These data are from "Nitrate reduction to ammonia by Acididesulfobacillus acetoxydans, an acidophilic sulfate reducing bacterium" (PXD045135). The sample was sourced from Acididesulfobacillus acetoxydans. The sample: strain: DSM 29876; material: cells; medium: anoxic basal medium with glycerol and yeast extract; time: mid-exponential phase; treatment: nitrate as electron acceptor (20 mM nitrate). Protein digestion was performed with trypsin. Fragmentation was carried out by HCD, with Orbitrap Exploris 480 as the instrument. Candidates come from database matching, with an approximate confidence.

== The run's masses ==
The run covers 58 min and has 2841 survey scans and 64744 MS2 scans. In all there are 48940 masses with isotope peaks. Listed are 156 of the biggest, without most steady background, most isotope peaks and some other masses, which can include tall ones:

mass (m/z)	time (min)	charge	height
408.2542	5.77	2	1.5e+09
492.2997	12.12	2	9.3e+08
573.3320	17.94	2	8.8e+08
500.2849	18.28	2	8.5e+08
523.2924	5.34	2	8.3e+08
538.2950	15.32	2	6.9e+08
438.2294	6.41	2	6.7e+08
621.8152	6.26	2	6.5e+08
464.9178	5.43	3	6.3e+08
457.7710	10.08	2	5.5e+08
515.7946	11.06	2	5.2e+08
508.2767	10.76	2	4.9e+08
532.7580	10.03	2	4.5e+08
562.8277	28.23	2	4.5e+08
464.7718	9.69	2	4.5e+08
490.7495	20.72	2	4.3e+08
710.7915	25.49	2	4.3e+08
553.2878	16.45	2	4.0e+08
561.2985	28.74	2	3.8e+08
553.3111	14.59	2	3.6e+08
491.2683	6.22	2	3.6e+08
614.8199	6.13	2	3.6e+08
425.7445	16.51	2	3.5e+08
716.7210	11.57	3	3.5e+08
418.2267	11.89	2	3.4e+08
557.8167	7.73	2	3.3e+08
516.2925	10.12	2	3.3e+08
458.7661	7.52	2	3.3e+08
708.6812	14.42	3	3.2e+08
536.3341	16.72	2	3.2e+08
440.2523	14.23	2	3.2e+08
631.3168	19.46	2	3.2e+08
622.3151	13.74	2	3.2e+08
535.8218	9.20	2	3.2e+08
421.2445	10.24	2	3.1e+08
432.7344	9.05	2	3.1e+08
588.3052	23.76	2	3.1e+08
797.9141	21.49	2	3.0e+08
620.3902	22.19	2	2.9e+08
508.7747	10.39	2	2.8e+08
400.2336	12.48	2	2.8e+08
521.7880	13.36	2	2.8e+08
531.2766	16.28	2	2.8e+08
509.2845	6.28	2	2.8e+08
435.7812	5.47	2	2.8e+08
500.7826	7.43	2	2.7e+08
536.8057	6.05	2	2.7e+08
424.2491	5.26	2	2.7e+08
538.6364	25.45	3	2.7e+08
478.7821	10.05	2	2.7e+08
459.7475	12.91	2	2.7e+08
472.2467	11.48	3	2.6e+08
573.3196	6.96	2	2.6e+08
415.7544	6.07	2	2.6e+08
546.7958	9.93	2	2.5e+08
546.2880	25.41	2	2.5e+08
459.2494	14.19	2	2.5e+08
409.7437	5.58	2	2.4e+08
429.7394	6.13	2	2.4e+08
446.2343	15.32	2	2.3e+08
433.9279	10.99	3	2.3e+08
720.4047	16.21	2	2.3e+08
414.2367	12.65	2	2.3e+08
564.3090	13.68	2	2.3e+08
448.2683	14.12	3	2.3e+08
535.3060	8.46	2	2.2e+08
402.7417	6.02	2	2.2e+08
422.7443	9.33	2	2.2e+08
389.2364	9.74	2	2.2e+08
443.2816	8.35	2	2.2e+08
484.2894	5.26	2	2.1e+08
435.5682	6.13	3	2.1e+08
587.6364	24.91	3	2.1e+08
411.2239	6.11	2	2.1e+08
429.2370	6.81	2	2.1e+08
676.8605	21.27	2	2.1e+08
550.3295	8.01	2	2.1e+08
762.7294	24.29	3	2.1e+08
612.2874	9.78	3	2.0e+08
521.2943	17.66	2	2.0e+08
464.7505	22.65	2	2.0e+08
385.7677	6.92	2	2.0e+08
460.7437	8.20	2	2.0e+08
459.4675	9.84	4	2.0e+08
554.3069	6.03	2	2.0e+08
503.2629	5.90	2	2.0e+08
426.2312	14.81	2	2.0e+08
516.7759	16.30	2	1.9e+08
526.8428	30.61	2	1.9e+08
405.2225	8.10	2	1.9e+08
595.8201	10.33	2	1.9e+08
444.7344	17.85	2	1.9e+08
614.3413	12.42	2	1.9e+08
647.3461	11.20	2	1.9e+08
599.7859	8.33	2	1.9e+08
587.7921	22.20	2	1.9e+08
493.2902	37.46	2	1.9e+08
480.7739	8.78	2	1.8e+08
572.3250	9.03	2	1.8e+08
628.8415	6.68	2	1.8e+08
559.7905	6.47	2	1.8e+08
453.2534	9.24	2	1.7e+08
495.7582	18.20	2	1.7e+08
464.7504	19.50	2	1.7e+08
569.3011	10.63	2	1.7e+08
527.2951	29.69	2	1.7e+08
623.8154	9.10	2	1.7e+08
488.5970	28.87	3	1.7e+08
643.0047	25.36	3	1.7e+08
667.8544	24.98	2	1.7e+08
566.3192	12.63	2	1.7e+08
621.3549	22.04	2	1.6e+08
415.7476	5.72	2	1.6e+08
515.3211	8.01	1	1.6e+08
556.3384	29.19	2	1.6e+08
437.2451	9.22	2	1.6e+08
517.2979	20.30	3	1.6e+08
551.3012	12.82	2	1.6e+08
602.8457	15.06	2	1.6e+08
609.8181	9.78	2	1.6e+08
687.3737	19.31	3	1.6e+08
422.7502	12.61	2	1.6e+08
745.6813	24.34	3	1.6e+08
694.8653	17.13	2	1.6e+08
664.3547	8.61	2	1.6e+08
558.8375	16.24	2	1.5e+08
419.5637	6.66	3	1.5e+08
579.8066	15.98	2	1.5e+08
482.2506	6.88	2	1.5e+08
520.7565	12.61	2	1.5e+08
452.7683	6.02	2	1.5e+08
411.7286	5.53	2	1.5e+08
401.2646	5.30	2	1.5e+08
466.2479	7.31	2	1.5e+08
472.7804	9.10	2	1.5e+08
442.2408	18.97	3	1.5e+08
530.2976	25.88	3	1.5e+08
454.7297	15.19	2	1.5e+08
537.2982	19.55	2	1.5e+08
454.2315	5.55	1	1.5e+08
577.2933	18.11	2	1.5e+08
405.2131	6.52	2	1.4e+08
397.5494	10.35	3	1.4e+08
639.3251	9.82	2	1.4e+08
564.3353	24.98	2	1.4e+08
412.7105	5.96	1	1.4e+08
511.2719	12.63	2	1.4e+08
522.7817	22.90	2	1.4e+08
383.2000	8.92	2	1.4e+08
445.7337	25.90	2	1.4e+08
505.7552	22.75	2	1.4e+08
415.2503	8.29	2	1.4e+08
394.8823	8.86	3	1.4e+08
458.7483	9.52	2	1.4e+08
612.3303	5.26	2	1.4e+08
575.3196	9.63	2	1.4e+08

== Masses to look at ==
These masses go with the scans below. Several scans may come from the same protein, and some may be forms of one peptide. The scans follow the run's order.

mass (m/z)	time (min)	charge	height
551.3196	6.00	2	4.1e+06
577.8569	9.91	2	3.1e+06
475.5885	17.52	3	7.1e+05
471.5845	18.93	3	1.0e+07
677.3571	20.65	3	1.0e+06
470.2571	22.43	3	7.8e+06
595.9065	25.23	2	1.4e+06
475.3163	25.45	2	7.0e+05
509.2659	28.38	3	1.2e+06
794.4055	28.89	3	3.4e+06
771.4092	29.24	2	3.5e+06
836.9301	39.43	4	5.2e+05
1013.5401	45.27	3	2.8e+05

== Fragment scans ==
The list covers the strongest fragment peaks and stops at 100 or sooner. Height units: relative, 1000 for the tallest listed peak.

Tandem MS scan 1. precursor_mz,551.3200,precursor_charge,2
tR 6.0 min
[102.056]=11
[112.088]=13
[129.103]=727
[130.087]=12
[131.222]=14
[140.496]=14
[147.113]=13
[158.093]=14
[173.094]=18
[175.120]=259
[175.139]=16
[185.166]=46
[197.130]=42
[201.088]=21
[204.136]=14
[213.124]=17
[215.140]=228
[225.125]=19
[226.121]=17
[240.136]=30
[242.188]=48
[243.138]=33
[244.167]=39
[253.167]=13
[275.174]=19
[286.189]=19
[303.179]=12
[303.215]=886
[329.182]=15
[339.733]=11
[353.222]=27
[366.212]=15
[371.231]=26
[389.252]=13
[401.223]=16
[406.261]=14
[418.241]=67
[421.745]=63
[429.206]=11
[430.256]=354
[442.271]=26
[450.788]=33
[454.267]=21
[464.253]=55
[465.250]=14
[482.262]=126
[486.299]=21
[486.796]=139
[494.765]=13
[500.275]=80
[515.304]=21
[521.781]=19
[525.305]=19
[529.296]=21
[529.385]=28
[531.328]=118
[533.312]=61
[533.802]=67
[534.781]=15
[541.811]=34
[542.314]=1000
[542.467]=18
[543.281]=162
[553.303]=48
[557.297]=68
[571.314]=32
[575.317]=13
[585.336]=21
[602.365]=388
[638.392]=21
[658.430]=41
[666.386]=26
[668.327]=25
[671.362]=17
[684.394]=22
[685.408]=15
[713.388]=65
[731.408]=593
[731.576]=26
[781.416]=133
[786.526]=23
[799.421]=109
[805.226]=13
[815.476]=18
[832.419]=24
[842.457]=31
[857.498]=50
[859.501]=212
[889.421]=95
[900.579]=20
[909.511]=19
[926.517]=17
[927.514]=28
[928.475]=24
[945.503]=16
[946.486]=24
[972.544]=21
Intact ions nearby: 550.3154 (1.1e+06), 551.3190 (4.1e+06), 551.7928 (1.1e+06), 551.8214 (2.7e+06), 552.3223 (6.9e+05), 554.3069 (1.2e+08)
Fragment matches: 542.31 = parent-18^2, 303.22 = y2, 731.41 = y6, 602.37 = y5, 430.26 = y7^2, 175.12 = y1, 215.14 = a2, 859.50 = y7, 486.80 = y8^2, 781.42 = b7-18, 482.26 = b4-18, 531.33 = y4, 799.42 = b7, 500.28 = b4, 418.24 = y3, 713.39 = y6-18, 421.75 = y7-17^2, 464.25 = b8^2, 553.30 = b5-18, 242.19 = internal LK, 243.14 = b2, 571.31 = b5, 927.51 = b8, 353.22 = b3-18, 666.39 = b6-18, 371.23 = b3, 442.27 = internal LKEA, 684.39 = b6, 201.09 = internal EA, 585.34 = y5-17, 286.19 = y2-17, 909.51 = b8-18, 225.13 = b2-18, 173.09 = internal EA-28, 401.22 = y3-17, 366.21 = y6^2, 329.18 = internal KEA, 158.09 = y1-17, 112.09 = imm. R-17, 102.06 = a1
Interpretation: ELKEAIDKR (near certain)
Source protein: Erythrocyte band 7 integral membrane protein (DEACI_0899, A0A8S0WHH0)

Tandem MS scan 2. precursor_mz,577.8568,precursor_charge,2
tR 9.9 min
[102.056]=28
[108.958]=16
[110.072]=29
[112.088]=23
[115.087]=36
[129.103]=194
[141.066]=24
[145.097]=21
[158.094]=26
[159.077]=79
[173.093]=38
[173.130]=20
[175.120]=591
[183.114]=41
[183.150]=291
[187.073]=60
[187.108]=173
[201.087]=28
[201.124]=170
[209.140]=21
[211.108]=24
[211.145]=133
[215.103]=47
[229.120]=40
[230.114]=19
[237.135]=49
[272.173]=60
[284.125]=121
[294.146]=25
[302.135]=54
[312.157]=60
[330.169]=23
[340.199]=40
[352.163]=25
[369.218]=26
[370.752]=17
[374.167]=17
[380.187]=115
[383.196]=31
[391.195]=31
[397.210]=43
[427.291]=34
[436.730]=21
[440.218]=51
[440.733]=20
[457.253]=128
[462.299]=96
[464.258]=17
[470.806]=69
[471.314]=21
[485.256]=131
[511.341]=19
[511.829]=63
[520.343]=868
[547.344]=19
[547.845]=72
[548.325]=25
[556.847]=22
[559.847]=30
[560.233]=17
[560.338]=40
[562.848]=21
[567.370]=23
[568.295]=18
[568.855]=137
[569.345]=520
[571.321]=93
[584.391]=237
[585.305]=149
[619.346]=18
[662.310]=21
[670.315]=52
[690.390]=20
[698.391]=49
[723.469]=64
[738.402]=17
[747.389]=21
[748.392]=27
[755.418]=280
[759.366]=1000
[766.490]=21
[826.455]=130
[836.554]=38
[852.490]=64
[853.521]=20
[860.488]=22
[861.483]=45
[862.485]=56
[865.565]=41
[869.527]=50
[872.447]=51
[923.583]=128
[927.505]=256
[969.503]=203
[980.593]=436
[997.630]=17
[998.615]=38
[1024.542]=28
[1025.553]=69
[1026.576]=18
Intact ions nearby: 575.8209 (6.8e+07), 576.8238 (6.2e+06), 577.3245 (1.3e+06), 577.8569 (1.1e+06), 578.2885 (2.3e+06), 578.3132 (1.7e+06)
Fragment matches: nothing assigned
Interpretation: unknown
Seems to contain ions of: EVTAGLQGQPR, charge 2, m/z 578.31; its peaks: 175.12 = y1, 229.12 = b2, 272.17 = y2, 457.25 = y4, 698.39 = y6, 755.42 = y7, 826.46 = y8, 927.51 = y9, 1026.58 = y10

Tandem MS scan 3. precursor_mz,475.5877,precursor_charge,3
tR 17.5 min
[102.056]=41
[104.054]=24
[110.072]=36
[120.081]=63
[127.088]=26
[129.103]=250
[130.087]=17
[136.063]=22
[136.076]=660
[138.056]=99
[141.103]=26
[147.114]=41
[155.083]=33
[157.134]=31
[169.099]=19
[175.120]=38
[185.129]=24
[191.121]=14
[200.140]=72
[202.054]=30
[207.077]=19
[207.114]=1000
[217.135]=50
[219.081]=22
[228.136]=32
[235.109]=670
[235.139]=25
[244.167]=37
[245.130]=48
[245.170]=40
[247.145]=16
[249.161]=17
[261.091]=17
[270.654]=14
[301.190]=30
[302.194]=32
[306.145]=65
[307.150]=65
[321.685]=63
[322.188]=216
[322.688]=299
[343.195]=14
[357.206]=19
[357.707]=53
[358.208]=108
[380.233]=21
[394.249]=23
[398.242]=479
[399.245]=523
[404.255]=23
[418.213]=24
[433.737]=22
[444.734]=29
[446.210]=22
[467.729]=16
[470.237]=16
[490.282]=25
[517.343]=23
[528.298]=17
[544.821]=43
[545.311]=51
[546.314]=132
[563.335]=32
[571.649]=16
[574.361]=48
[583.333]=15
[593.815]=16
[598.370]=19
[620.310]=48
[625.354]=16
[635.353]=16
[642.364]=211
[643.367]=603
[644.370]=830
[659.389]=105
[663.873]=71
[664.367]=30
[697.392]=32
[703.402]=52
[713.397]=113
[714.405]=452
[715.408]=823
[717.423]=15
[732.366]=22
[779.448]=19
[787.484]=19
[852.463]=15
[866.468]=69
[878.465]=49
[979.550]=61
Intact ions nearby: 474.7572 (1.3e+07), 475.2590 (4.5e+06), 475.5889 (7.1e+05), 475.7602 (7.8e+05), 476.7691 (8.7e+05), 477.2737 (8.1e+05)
Fragment matches: 136.08 = imm. Y, 129.10 = y1-18, 866.47 = y7, 979.55 = y8, 703.40 = y6, 574.36 = y5, 147.11 = y1, 102.06 = imm. E, 155.08 = b2-64, 490.28 = y8^2, 104.05 = imm. M, 418.21 = a4, 517.34 = y4, 404.26 = y3, 219.08 = b2, 446.21 = b4, 433.74 = y7^2, 130.09 = y1-17, 343.20 = y6-18^2
Interpretation: AM(ox)NILYEGIKEK (very likely)
Source protein: Erythrocyte band 7 integral membrane protein (DEACI_0899, A0A8S0WHH0)
Probable second peptide in the scan: AYAPFPGPK, charge 2, m/z 474.26; its peaks: 235.11 = b2, 244.17 = y2, 301.19 = y3, 306.15 = b3, 398.24 = y4, 545.31 = y5, 642.36 = y6

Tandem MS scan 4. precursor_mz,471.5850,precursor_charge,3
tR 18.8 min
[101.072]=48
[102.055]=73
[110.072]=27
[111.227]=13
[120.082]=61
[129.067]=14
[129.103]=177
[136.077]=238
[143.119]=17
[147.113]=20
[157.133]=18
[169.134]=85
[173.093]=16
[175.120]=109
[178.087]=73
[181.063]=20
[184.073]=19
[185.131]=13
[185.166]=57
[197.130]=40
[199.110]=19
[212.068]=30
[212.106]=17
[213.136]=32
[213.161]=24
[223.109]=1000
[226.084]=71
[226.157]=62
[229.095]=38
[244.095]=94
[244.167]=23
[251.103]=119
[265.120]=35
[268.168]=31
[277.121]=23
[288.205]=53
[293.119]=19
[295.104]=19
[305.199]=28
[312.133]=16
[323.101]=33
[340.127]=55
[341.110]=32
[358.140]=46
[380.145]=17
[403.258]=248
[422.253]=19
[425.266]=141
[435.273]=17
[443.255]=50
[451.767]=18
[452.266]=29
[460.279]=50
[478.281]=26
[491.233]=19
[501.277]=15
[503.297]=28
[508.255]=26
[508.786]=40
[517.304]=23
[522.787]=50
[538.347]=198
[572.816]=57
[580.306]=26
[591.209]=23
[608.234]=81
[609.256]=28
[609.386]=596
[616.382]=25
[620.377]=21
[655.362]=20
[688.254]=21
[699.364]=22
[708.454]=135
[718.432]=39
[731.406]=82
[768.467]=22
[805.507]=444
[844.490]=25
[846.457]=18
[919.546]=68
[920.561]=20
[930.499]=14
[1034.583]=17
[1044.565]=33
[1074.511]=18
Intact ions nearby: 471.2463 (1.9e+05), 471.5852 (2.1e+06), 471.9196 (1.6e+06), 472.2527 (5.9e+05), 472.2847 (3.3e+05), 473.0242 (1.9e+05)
Fragment matches: 223.11 = a2, 609.39 = y5, 805.51 = y7, 403.26 = y7^2, 136.08 = imm. Y, 538.35 = y4, 425.27 = y3, 708.45 = y6, 251.10 = b2, 175.12 = y1, 244.10 = internal EN, 169.13 = internal PV-28, 608.23 = b5, 102.06 = imm. E, 226.08 = internal EN-18, 919.55 = y8, 572.82 = y10-18^2, 340.13 = internal ENN-18, 288.21 = y2, 460.28 = y8^2, 358.14 = internal ENN, 197.13 = internal PV, 508.79 = y9-17^2, 229.10 = internal NN, 213.14 = y3^2, 268.17 = internal PVA, 305.20 = y5^2, 110.07 = imm. H, 591.21 = b5-17, 517.30 = y9^2, 688.25 = b6-17, 451.77 = y8-17^2, 157.13 = internal AL-28, 380.15 = b3, 212.11 = internal NP, 435.27 = internal ALHL, 185.13 = internal AL
Interpretation: SYENNPVALHLR (near certain)
Source protein: Erythrocyte band 7 integral membrane protein (DEACI_0899, A0A8S0WHH0)

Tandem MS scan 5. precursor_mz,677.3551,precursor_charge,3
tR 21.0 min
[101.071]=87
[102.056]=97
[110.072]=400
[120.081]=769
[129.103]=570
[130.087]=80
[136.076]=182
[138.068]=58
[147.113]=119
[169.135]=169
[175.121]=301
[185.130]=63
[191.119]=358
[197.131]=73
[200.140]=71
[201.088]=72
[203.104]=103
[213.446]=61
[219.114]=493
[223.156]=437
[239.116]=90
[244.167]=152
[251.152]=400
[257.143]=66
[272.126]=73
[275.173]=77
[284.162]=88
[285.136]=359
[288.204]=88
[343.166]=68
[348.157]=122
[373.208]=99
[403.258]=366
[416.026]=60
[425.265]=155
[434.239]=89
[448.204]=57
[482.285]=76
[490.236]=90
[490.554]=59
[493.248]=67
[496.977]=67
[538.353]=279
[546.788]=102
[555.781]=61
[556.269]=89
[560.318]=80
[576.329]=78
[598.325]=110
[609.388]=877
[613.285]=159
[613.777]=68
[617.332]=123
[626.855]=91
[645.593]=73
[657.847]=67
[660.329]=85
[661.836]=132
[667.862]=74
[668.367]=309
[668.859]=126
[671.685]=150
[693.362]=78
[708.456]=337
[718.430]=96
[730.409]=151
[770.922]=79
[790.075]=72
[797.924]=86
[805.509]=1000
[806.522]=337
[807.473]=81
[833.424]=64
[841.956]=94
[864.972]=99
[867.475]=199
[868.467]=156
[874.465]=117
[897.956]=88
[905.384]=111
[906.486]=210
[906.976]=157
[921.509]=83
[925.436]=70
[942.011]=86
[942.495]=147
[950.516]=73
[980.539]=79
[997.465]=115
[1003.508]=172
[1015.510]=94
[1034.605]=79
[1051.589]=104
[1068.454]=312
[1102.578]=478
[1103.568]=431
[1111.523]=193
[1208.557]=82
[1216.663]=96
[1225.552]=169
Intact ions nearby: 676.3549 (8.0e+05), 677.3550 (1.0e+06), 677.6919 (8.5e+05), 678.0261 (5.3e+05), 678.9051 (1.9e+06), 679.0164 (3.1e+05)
Against scan 4, the neutral mass is about 617.31 Da heavier. Shared peaks include that scan's y1, y2, y3, y4, y5, y6, y7 and y7^2. Shifted by that mass: that scan's b3 to 997.47 (b9 here), b5 to 1225.55 (b11 here).
Fragment matches: 805.51 = y7, 609.39 = y5, 120.08 = imm. F, 219.11 = b2, 223.16 = internal LH-28, 110.07 = imm. H, 251.15 = internal LH, 403.26 = y7^2, 191.12 = a2, 708.46 = y6, 175.12 = y1, 538.35 = y4, 906.49 = y16^2, 1111.52 = b10, 136.08 = imm. Y, 1225.55 = b11, 169.14 = internal PV-28, 613.29 = b11^2, 425.27 = y3, 671.69 = parent-17^3, 348.16 = b3, 997.47 = b9, 102.06 = imm. E, 841.96 = y15^2, 490.24 = b5, 556.27 = b10^2, 288.20 = y2, 897.96 = y16-17^2, 942.01 = y17^2, 797.92 = y14-17^2, 770.92 = y13^2, 197.13 = internal PV, 272.13 = internal AEA, 201.09 = internal AE, 200.14 = internal AK, 343.17 = internal AEAA, 185.13 = internal AL
Interpretation: FAEAAKSYENNPVALHLR (near certain)
Source protein: Erythrocyte band 7 integral membrane protein (DEACI_0899, A0A8S0WHH0)

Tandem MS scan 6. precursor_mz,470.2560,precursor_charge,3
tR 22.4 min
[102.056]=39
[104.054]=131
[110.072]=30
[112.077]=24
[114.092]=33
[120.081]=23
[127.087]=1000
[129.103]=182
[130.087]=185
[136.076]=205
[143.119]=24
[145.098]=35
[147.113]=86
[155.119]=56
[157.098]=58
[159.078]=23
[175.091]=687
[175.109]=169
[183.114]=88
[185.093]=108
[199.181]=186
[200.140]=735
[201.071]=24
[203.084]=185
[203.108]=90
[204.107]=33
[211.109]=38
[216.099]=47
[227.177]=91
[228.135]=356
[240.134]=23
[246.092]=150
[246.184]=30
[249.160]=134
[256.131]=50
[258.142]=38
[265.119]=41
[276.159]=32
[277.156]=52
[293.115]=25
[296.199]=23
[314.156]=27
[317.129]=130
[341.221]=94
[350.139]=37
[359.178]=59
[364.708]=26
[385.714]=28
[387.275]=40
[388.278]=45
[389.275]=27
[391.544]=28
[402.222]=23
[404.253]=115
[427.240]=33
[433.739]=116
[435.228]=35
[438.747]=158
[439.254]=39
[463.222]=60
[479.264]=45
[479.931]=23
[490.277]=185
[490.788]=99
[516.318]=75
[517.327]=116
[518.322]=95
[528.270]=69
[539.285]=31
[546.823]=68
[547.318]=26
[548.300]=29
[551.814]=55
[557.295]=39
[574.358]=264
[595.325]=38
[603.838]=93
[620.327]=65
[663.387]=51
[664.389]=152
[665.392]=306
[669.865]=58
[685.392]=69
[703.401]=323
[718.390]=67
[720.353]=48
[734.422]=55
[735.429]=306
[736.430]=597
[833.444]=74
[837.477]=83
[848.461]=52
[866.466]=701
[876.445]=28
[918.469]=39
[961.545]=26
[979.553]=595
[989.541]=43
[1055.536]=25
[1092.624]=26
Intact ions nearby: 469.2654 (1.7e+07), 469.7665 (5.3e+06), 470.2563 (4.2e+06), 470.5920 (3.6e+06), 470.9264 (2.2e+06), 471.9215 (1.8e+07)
Compared with scan 3, this peptide measures about 16.00 Da lighter. Shared peaks include scan 3's y1, y3, y5, y6, y7, y7^2, y8 and y8^2. Shifted by that mass: scan 3's b2 to 203.08.
Fragment matches: 866.47 = y7, 175.09 = a2, 979.55 = y8, 703.40 = y6, 574.36 = y5, 136.08 = imm. Y, 203.08 = b2, 130.09 = y1-17, 490.28 = y8^2, 129.10 = y1-18, 104.05 = imm. M, 317.13 = b3, 433.74 = y7^2, 517.33 = y4, 404.25 = y3, 341.22 = internal NIL, 603.84 = y10^2, 147.11 = y1, 685.39 = y6-18, 546.82 = y9^2, 463.22 = internal LYEG, 359.18 = internal MNI, 848.46 = y7-18, 102.06 = imm. E, 258.14 = y2-18, 595.33 = y10-17^2, 276.16 = y2, 961.55 = y8-18, 1092.62 = y9
Interpretation: AMNILYEGIKEK (near certain)
Source protein: Erythrocyte band 7 integral membrane protein (DEACI_0899, A0A8S0WHH0)
Probable second peptide in the scan: TTAFELVR, charge 2, m/z 468.76; its peaks: 387.28 = y3, 516.32 = y4, 663.39 = y5, 734.42 = y6

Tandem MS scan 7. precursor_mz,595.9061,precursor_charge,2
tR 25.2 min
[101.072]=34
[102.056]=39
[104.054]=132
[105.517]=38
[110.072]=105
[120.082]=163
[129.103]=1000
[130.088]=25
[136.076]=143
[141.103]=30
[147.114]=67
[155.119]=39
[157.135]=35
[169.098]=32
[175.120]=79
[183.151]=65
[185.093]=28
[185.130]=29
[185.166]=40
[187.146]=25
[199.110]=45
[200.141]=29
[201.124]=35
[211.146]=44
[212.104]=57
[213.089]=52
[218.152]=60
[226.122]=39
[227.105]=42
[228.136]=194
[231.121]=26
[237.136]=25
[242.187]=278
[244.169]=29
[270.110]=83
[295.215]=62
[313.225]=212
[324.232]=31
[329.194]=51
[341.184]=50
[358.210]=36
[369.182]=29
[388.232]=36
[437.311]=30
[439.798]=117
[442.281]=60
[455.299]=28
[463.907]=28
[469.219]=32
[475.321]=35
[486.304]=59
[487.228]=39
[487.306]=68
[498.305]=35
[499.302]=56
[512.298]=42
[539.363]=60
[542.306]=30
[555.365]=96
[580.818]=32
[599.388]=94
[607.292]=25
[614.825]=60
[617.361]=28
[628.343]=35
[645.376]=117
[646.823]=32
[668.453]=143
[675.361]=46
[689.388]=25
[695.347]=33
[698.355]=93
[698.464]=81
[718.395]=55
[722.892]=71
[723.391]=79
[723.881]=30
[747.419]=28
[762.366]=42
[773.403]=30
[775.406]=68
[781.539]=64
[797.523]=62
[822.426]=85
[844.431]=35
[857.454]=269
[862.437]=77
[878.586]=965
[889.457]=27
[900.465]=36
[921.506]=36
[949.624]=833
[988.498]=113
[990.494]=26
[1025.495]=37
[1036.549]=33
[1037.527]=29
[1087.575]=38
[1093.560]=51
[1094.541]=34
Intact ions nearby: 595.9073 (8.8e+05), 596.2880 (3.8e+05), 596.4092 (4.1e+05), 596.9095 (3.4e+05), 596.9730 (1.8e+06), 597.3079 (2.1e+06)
Fragment matches: 878.59 = y8, 949.62 = y9, 242.19 = b2, 313.23 = b3, 668.45 = y6, 439.80 = y8^2, 555.37 = y5, 175.12 = y1, 781.54 = y7, 295.22 = b3-18, 539.36 = y10^2, 442.28 = y4, 329.19 = y3, 475.32 = y9^2, 324.23 = internal PII
Interpretation: LKAPIILIGPR (near certain)
Source protein: Cell wall binding repeat 2 (DEACI_0222, A0A8S0XA93)
Probable second peptide in the scan: IREVFPDMVVLKNPK, charge 3, m/z 595.68; its peaks: 147.11 = y1, 244.17 = y2, 358.21 = y3, 486.30 = y4, 498.31 = b4, 599.39 = y5, 645.38 = b5, 698.46 = y6, 857.45 = b7, 988.50 = b8

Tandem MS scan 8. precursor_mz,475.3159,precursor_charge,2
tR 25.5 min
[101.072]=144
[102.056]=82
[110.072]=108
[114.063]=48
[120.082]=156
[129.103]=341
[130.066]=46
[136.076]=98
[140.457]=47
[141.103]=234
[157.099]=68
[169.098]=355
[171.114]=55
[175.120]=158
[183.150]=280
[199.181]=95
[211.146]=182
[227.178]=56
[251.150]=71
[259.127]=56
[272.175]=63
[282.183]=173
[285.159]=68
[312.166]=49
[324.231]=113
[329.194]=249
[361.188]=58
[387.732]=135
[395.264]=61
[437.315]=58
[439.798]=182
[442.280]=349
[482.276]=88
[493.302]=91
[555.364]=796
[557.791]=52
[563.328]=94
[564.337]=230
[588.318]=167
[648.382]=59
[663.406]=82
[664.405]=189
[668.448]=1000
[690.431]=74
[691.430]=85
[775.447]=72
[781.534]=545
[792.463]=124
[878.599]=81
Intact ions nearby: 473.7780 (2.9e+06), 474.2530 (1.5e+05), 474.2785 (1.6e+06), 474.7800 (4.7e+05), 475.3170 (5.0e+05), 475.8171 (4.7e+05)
Compared with scan 7, the neutral mass is about 241.18 Da lighter. The peaks in common include that scan's y1, y3, y4, y5, y6, y7, y8 and y8^2.
Fragment matches: 668.45 = y6, 555.36 = y5, 781.53 = y7, 169.10 = b2, 442.28 = y4, 183.15 = internal PI-28, 329.19 = y3, 141.10 = a2, 211.15 = internal PI, 439.80 = y8^2, 282.18 = b3, 175.12 = y1, 324.23 = internal PII, 199.18 = internal II-28, 878.60 = y8, 272.18 = y2, 395.26 = b4, 437.32 = internal PIIL, 227.18 = internal II, 171.11 = internal IG, 312.17 = y3-17
Interpretation: APIILIGPR (near certain)
Source protein: Cell wall binding repeat 2 (DEACI_0222, A0A8S0XA93)

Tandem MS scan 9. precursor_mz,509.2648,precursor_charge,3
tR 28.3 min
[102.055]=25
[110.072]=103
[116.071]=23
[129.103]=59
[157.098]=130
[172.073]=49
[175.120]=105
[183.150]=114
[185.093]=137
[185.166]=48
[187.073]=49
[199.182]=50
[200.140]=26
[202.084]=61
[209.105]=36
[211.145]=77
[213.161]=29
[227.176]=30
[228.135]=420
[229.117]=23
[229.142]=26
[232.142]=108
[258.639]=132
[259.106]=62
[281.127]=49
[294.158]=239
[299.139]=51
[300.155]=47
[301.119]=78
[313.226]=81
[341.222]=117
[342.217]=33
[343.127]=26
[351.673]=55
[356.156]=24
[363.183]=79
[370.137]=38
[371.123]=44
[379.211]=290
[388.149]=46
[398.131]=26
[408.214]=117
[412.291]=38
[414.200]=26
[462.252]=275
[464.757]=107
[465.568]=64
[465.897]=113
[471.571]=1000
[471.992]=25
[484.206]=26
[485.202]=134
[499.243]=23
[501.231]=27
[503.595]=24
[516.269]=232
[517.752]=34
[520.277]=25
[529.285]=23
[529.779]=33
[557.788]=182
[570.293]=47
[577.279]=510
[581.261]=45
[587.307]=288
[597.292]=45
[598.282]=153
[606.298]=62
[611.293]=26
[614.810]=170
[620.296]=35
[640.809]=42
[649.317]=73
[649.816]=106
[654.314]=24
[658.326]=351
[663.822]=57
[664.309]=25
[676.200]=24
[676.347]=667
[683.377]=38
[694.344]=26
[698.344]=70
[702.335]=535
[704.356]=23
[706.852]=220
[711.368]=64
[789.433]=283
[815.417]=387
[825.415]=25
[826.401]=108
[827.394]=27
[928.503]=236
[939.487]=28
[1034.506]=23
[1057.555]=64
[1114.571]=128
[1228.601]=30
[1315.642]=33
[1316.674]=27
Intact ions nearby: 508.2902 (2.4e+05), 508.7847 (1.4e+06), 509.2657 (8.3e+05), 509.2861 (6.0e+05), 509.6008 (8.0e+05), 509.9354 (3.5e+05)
Fragment matches: 471.57 = y13^3, 676.35 = b13^2, 702.34 = y6, 815.42 = y7, 658.33 = y12^2, 379.21 = y3, 587.31 = y5, 294.16 = y5^2, 928.50 = y8, 516.27 = y4, 706.85 = y13^2, 557.79 = y10^2, 614.81 = y11^2, 598.28 = b6, 185.09 = internal PS, 485.20 = internal PSNGE, 258.64 = y4^2, 157.10 = internal PS-28, 1114.57 = y10, 408.21 = y7^2, 183.15 = a2, 232.14 = y2, 464.76 = y8^2, 649.82 = y12-17^2, 175.12 = y1, 110.07 = imm. H, 211.15 = b2, 649.32 = y12-18^2, 698.34 = y13-17^2, 1057.56 = y9, 711.37 = b7, 606.30 = y11-17^2, 259.11 = internal SNG, 202.08 = internal SN, 351.67 = y6^2, 299.14 = internal PSN, 199.18 = internal LL-28, 281.13 = internal PSN-18, 187.07 = internal GE, 172.07 = internal NG, 300.16 = internal GEL, 570.29 = a6, 388.15 = internal SNGE, 581.26 = b6-17, 683.38 = a7, 209.11 = internal AH, 1315.64 = y12, 227.18 = internal LL, 1228.60 = y11, 939.49 = b9, 414.20 = internal NGEL, 694.34 = b7-17, 520.28 = y9-18^2, 102.06 = imm. E, 356.16 = internal PSNG, 503.60 = parent-17^3, 529.29 = y9^2, 499.24 = y4-17
Interpretation: IPSNGELLDAHFGR (near certain)
Source protein: Dinitrogenase iron-molybdenum cofactor (DEACI_1028, A0A8S0Y279)

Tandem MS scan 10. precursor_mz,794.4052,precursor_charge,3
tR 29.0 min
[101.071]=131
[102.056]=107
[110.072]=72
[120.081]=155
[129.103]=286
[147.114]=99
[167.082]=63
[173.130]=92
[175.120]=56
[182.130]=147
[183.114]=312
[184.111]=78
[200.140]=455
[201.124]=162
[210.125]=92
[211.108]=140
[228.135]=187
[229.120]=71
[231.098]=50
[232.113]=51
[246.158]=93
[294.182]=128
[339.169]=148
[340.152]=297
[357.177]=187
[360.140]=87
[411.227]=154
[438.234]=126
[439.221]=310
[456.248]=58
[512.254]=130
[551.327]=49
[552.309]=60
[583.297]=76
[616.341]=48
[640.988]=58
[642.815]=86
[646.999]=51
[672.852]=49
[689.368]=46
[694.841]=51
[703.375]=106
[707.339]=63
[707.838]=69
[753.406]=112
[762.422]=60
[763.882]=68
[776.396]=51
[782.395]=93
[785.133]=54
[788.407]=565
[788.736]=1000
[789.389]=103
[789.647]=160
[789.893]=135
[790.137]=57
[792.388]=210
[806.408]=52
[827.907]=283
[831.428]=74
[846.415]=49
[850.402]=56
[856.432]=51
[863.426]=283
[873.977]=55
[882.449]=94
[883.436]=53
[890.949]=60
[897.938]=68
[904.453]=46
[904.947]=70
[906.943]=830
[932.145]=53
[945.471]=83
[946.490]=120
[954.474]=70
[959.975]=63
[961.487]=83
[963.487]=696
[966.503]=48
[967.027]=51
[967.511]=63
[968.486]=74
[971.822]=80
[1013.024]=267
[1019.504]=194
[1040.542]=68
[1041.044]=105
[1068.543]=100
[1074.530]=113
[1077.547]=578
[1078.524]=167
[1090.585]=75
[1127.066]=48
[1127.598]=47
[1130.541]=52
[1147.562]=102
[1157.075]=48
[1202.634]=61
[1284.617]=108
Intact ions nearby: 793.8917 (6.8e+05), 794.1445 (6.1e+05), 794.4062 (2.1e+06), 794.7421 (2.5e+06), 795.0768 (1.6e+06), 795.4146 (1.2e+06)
Fragment matches: 788.74 = parent-17^3, 906.94 = y17^2, 963.49 = y18^2, 1077.55 = y20^2, 788.41 = parent-18^3, 200.14 = a2, 183.11 = internal LS-18, 439.22 = b4-17, 340.15 = b3-17, 129.10 = y1-18, 827.91 = y15^2, 863.43 = y16^2, 1013.02 = y19^2, 792.39 = y14^2, 1019.50 = y9, 228.14 = b2, 357.18 = b3, 201.12 = internal LS, 120.08 = imm. F, 339.17 = b3-18, 211.11 = b2-17, 101.07 = a1, 512.25 = y4, 294.18 = y2, 438.23 = b4-18, 753.41 = y7, 1284.62 = y11, 102.06 = imm. E, 1147.56 = y10, 1068.54 = y20-18^2, 147.11 = y1, 882.45 = y8, 173.13 = internal LS-28, 210.13 = b2-18, 642.82 = y11^2, 583.30 = y5, 110.07 = imm. H, 229.12 = internal VE, 954.47 = y18-18^2, 707.84 = y12^2 iso1, 897.94 = y17-18^2, 763.88 = y13^2, 707.34 = y12^2, 552.31 = b5-17, 890.95 = b17-18^2, 456.25 = b4, 1130.54 = y10-17, 806.41 = b15-17^2, 551.33 = b5-18, 672.85 = b13-18^2, 1127.07 = y21^2
Interpretation: QVEVLSAAGLEHQHEGLASMFK (near certain)
Source protein: Dinitrogenase iron-molybdenum cofactor (DEACI_1028, A0A8S0Y279)

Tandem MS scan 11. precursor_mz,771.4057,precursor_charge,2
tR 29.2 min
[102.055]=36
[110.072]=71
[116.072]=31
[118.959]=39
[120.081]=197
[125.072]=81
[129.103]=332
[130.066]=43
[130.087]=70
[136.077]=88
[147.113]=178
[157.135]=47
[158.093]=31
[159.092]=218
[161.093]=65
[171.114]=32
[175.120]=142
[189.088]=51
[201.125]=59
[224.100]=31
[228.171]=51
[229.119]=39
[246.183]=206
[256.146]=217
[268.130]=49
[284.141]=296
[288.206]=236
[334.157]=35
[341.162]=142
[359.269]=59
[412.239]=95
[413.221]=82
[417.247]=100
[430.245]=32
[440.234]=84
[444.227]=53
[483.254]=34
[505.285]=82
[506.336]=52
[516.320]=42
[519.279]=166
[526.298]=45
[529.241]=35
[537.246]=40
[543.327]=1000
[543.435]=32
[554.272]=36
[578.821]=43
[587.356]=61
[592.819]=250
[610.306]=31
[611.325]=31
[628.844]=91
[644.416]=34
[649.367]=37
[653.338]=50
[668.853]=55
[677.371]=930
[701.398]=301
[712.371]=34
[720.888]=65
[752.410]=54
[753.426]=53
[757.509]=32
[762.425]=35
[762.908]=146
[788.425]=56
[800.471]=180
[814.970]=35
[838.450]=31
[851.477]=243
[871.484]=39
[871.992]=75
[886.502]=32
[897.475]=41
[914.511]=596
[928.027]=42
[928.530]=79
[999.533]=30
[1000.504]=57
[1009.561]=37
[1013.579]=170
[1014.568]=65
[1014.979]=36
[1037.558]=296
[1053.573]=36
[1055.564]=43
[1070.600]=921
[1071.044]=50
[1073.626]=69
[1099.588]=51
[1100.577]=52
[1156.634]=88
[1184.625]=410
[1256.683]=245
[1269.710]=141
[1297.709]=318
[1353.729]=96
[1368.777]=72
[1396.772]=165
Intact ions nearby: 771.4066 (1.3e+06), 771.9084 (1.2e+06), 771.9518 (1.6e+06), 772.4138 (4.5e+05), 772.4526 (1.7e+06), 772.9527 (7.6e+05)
Fragment matches: 677.37 = y12^2, 1070.60 = y10, 914.51 = y8, 701.40 = y6, 284.14 = internal PW, 1256.68 = y11, 288.21 = y2, 159.09 = imm. W, 256.15 = internal PW-28, 800.47 = y7, 1013.58 = y9, 762.91 = parent-17^2, 175.12 = y1, 341.16 = internal PWG, 417.25 = y3, 1353.73 = y12, 628.84 = y11^2, 440.23 = internal PWGV, 720.89 = y13^2, 161.09 = a2, 587.36 = y5, 201.13 = internal VE-28, 668.85 = y12-17^2, 189.09 = b2, 268.13 = b3-18, 516.32 = y4, 897.48 = y8-17, 229.12 = internal VE, 1053.57 = y10-17, 102.06 = imm. E, 554.27 = internal PWGVN, 529.24 = b5, 712.37 = y13-17^2, 171.11 = internal AV, 158.09 = y1-17, 610.31 = b6-18
Interpretation: TSPWGVNVNAVEIR (very likely)
Source protein: Erythrocyte band 7 integral membrane protein (DEACI_0899, A0A8S0WHH0)
Probable second peptide in the scan: LAERPANVWFIVK, charge 2, m/z 771.95; its peaks: 147.11 = y1, 246.18 = y2, 359.27 = y3, 506.34 = y4, 752.41 = b7, 851.48 = b8, 1037.56 = b9, 1073.63 = y9, 1184.63 = b10, 1297.71 = b11

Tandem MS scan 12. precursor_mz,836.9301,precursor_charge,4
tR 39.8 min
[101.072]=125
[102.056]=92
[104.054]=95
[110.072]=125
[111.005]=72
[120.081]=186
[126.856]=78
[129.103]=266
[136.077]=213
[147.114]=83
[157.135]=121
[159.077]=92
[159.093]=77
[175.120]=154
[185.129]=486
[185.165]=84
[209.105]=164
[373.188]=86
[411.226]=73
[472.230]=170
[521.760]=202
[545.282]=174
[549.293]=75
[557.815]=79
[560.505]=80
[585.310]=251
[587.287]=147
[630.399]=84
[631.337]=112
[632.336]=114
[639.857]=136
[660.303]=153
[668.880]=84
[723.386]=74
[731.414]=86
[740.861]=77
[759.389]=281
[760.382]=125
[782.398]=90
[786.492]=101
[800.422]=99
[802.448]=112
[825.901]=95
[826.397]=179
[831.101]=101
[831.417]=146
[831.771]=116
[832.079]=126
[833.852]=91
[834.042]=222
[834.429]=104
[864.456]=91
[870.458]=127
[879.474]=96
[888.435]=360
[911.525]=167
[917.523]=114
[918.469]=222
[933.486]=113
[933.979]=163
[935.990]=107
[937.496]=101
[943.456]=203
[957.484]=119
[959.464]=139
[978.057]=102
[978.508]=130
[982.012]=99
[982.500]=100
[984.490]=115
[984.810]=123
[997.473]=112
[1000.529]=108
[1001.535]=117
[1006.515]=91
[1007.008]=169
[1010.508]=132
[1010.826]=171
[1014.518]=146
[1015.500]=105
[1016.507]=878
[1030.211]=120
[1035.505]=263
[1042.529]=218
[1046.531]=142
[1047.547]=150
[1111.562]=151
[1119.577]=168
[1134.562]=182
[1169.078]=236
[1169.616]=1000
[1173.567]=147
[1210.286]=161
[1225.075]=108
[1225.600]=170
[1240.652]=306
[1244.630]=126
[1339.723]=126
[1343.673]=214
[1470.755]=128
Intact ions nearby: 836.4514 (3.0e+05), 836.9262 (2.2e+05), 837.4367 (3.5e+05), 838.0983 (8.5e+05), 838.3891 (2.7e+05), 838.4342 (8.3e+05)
Fragment matches: 1016.51 = y28^3, 185.13 = b2, 888.44 = y8, 759.39 = y7, 1035.51 = y9, 120.08 = imm. F, 1134.56 = y10, 545.28 = y5, 1007.01 = y18^2, 175.12 = y1, 660.30 = y6, 1046.53 = b20-18^2, 760.38 = b15-17^2, 101.07 = imm. Q, 110.07 = imm. H, 157.14 = a2, 933.49 = y17^2, 631.34 = b18^3, 937.50 = b18-18^2, 982.01 = b19^2, 102.06 = imm. E, 782.40 = y14-18^2
Interpretation: IAIPSN(deam)GELLDAHFGRAQAFTVFEVDGNQAR (toss-up) or IAIPSNGELLDAHFGRAQ(deam)AFTVFEVDGNQAR (long shot) or IAIPSNGELLDAHFGRAQAFTVFEVDGNQAR at M+1 (long shot) or IAIPSNGELLDAHFGR(cit)AQAFTVFEVDGNQAR (long shot)
Source protein: Dinitrogenase iron-molybdenum cofactor (DEACI_1028, A0A8S0Y279), if the peptide is right

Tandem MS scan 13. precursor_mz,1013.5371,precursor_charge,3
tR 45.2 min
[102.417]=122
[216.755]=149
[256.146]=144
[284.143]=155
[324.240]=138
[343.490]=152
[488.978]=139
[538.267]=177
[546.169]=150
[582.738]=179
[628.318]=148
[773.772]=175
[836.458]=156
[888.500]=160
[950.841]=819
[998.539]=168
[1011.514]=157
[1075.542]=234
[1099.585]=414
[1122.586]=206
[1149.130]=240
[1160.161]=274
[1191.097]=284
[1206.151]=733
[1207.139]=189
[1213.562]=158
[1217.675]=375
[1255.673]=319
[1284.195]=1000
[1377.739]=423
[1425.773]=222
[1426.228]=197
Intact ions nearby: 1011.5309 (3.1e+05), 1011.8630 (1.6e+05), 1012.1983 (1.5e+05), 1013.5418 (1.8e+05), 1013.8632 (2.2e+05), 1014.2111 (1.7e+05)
Fragment matches: 1284.20 = y24^2, 950.84 = y26^3, 1206.15 = y22^2, 1099.59 = y20^2, 1255.67 = y23^2, 1149.13 = y21^2, 1075.54 = y10, 1425.77 = y26^2, 538.27 = y10^2, 998.54 = y18-17^2, 836.46 = y15^2, 284.14 = internal PW, 628.32 = b6, 256.15 = internal PW-28
Interpretation: TSPWGVNVNAVEIRDVILPSALQDAMSR (very likely)
Source protein: Erythrocyte band 7 integral membrane protein (DEACI_0899, A0A8S0WHH0)

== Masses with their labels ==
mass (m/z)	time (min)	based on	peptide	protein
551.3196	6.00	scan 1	ELKEAIDKR	Erythrocyte band 7 integral membrane protein (A0A8S0WHH0)
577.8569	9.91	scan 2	unknown	-
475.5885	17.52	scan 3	AM(ox)NILYEGIKEK	Erythrocyte band 7 integral membrane protein (A0A8S0WHH0)
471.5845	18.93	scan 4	SYENNPVALHLR	Erythrocyte band 7 integral membrane protein (A0A8S0WHH0)
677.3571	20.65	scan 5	FAEAAKSYENNPVALHLR	Erythrocyte band 7 integral membrane protein (A0A8S0WHH0)
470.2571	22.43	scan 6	AMNILYEGIKEK	Erythrocyte band 7 integral membrane protein (A0A8S0WHH0)
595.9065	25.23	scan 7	LKAPIILIGPR	Cell wall binding repeat 2 (A0A8S0XA93)
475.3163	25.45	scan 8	APIILIGPR	Cell wall binding repeat 2 (A0A8S0XA93)
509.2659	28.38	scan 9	IPSNGELLDAHFGR	Dinitrogenase iron-molybdenum cofactor (A0A8S0Y279)
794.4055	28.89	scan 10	QVEVLSAAGLEHQHEGLASMFK	Dinitrogenase iron-molybdenum cofactor (A0A8S0Y279)
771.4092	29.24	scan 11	TSPWGVNVNAVEIR	Erythrocyte band 7 integral membrane protein (A0A8S0WHH0)
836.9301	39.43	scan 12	IAIPSN(deam)GELLDAHFGRAQAFTVFEVDGNQAR (only a guess)	Dinitrogenase iron-molybdenum cofactor (A0A8S0Y279), if the peptide is right
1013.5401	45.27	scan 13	TSPWGVNVNAVEIRDVILPSALQDAMSR	Erythrocyte band 7 integral membrane protein (A0A8S0WHH0)

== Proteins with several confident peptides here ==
- Scans 1, 3, 4, 5, 6, 11 and 13: 6 peptides of Erythrocyte band 7 integral membrane protein (DEACI_0899, A0A8S0WHH0). These scans cover residues 178-214 and 239-268 of its 327 residues.
- Scans 7 and 8: 2 peptides of Cell wall binding repeat 2 (DEACI_0222, A0A8S0XA93). These scans cover residues 80-90 of its 619 residues.
- Scans 9 and 10: 2 peptides of Dinitrogenase iron-molybdenum cofactor (DEACI_1028, A0A8S0Y279). These scans cover residues 8-21 and 37-58 of its 118 residues. Scan 12 may belong here too.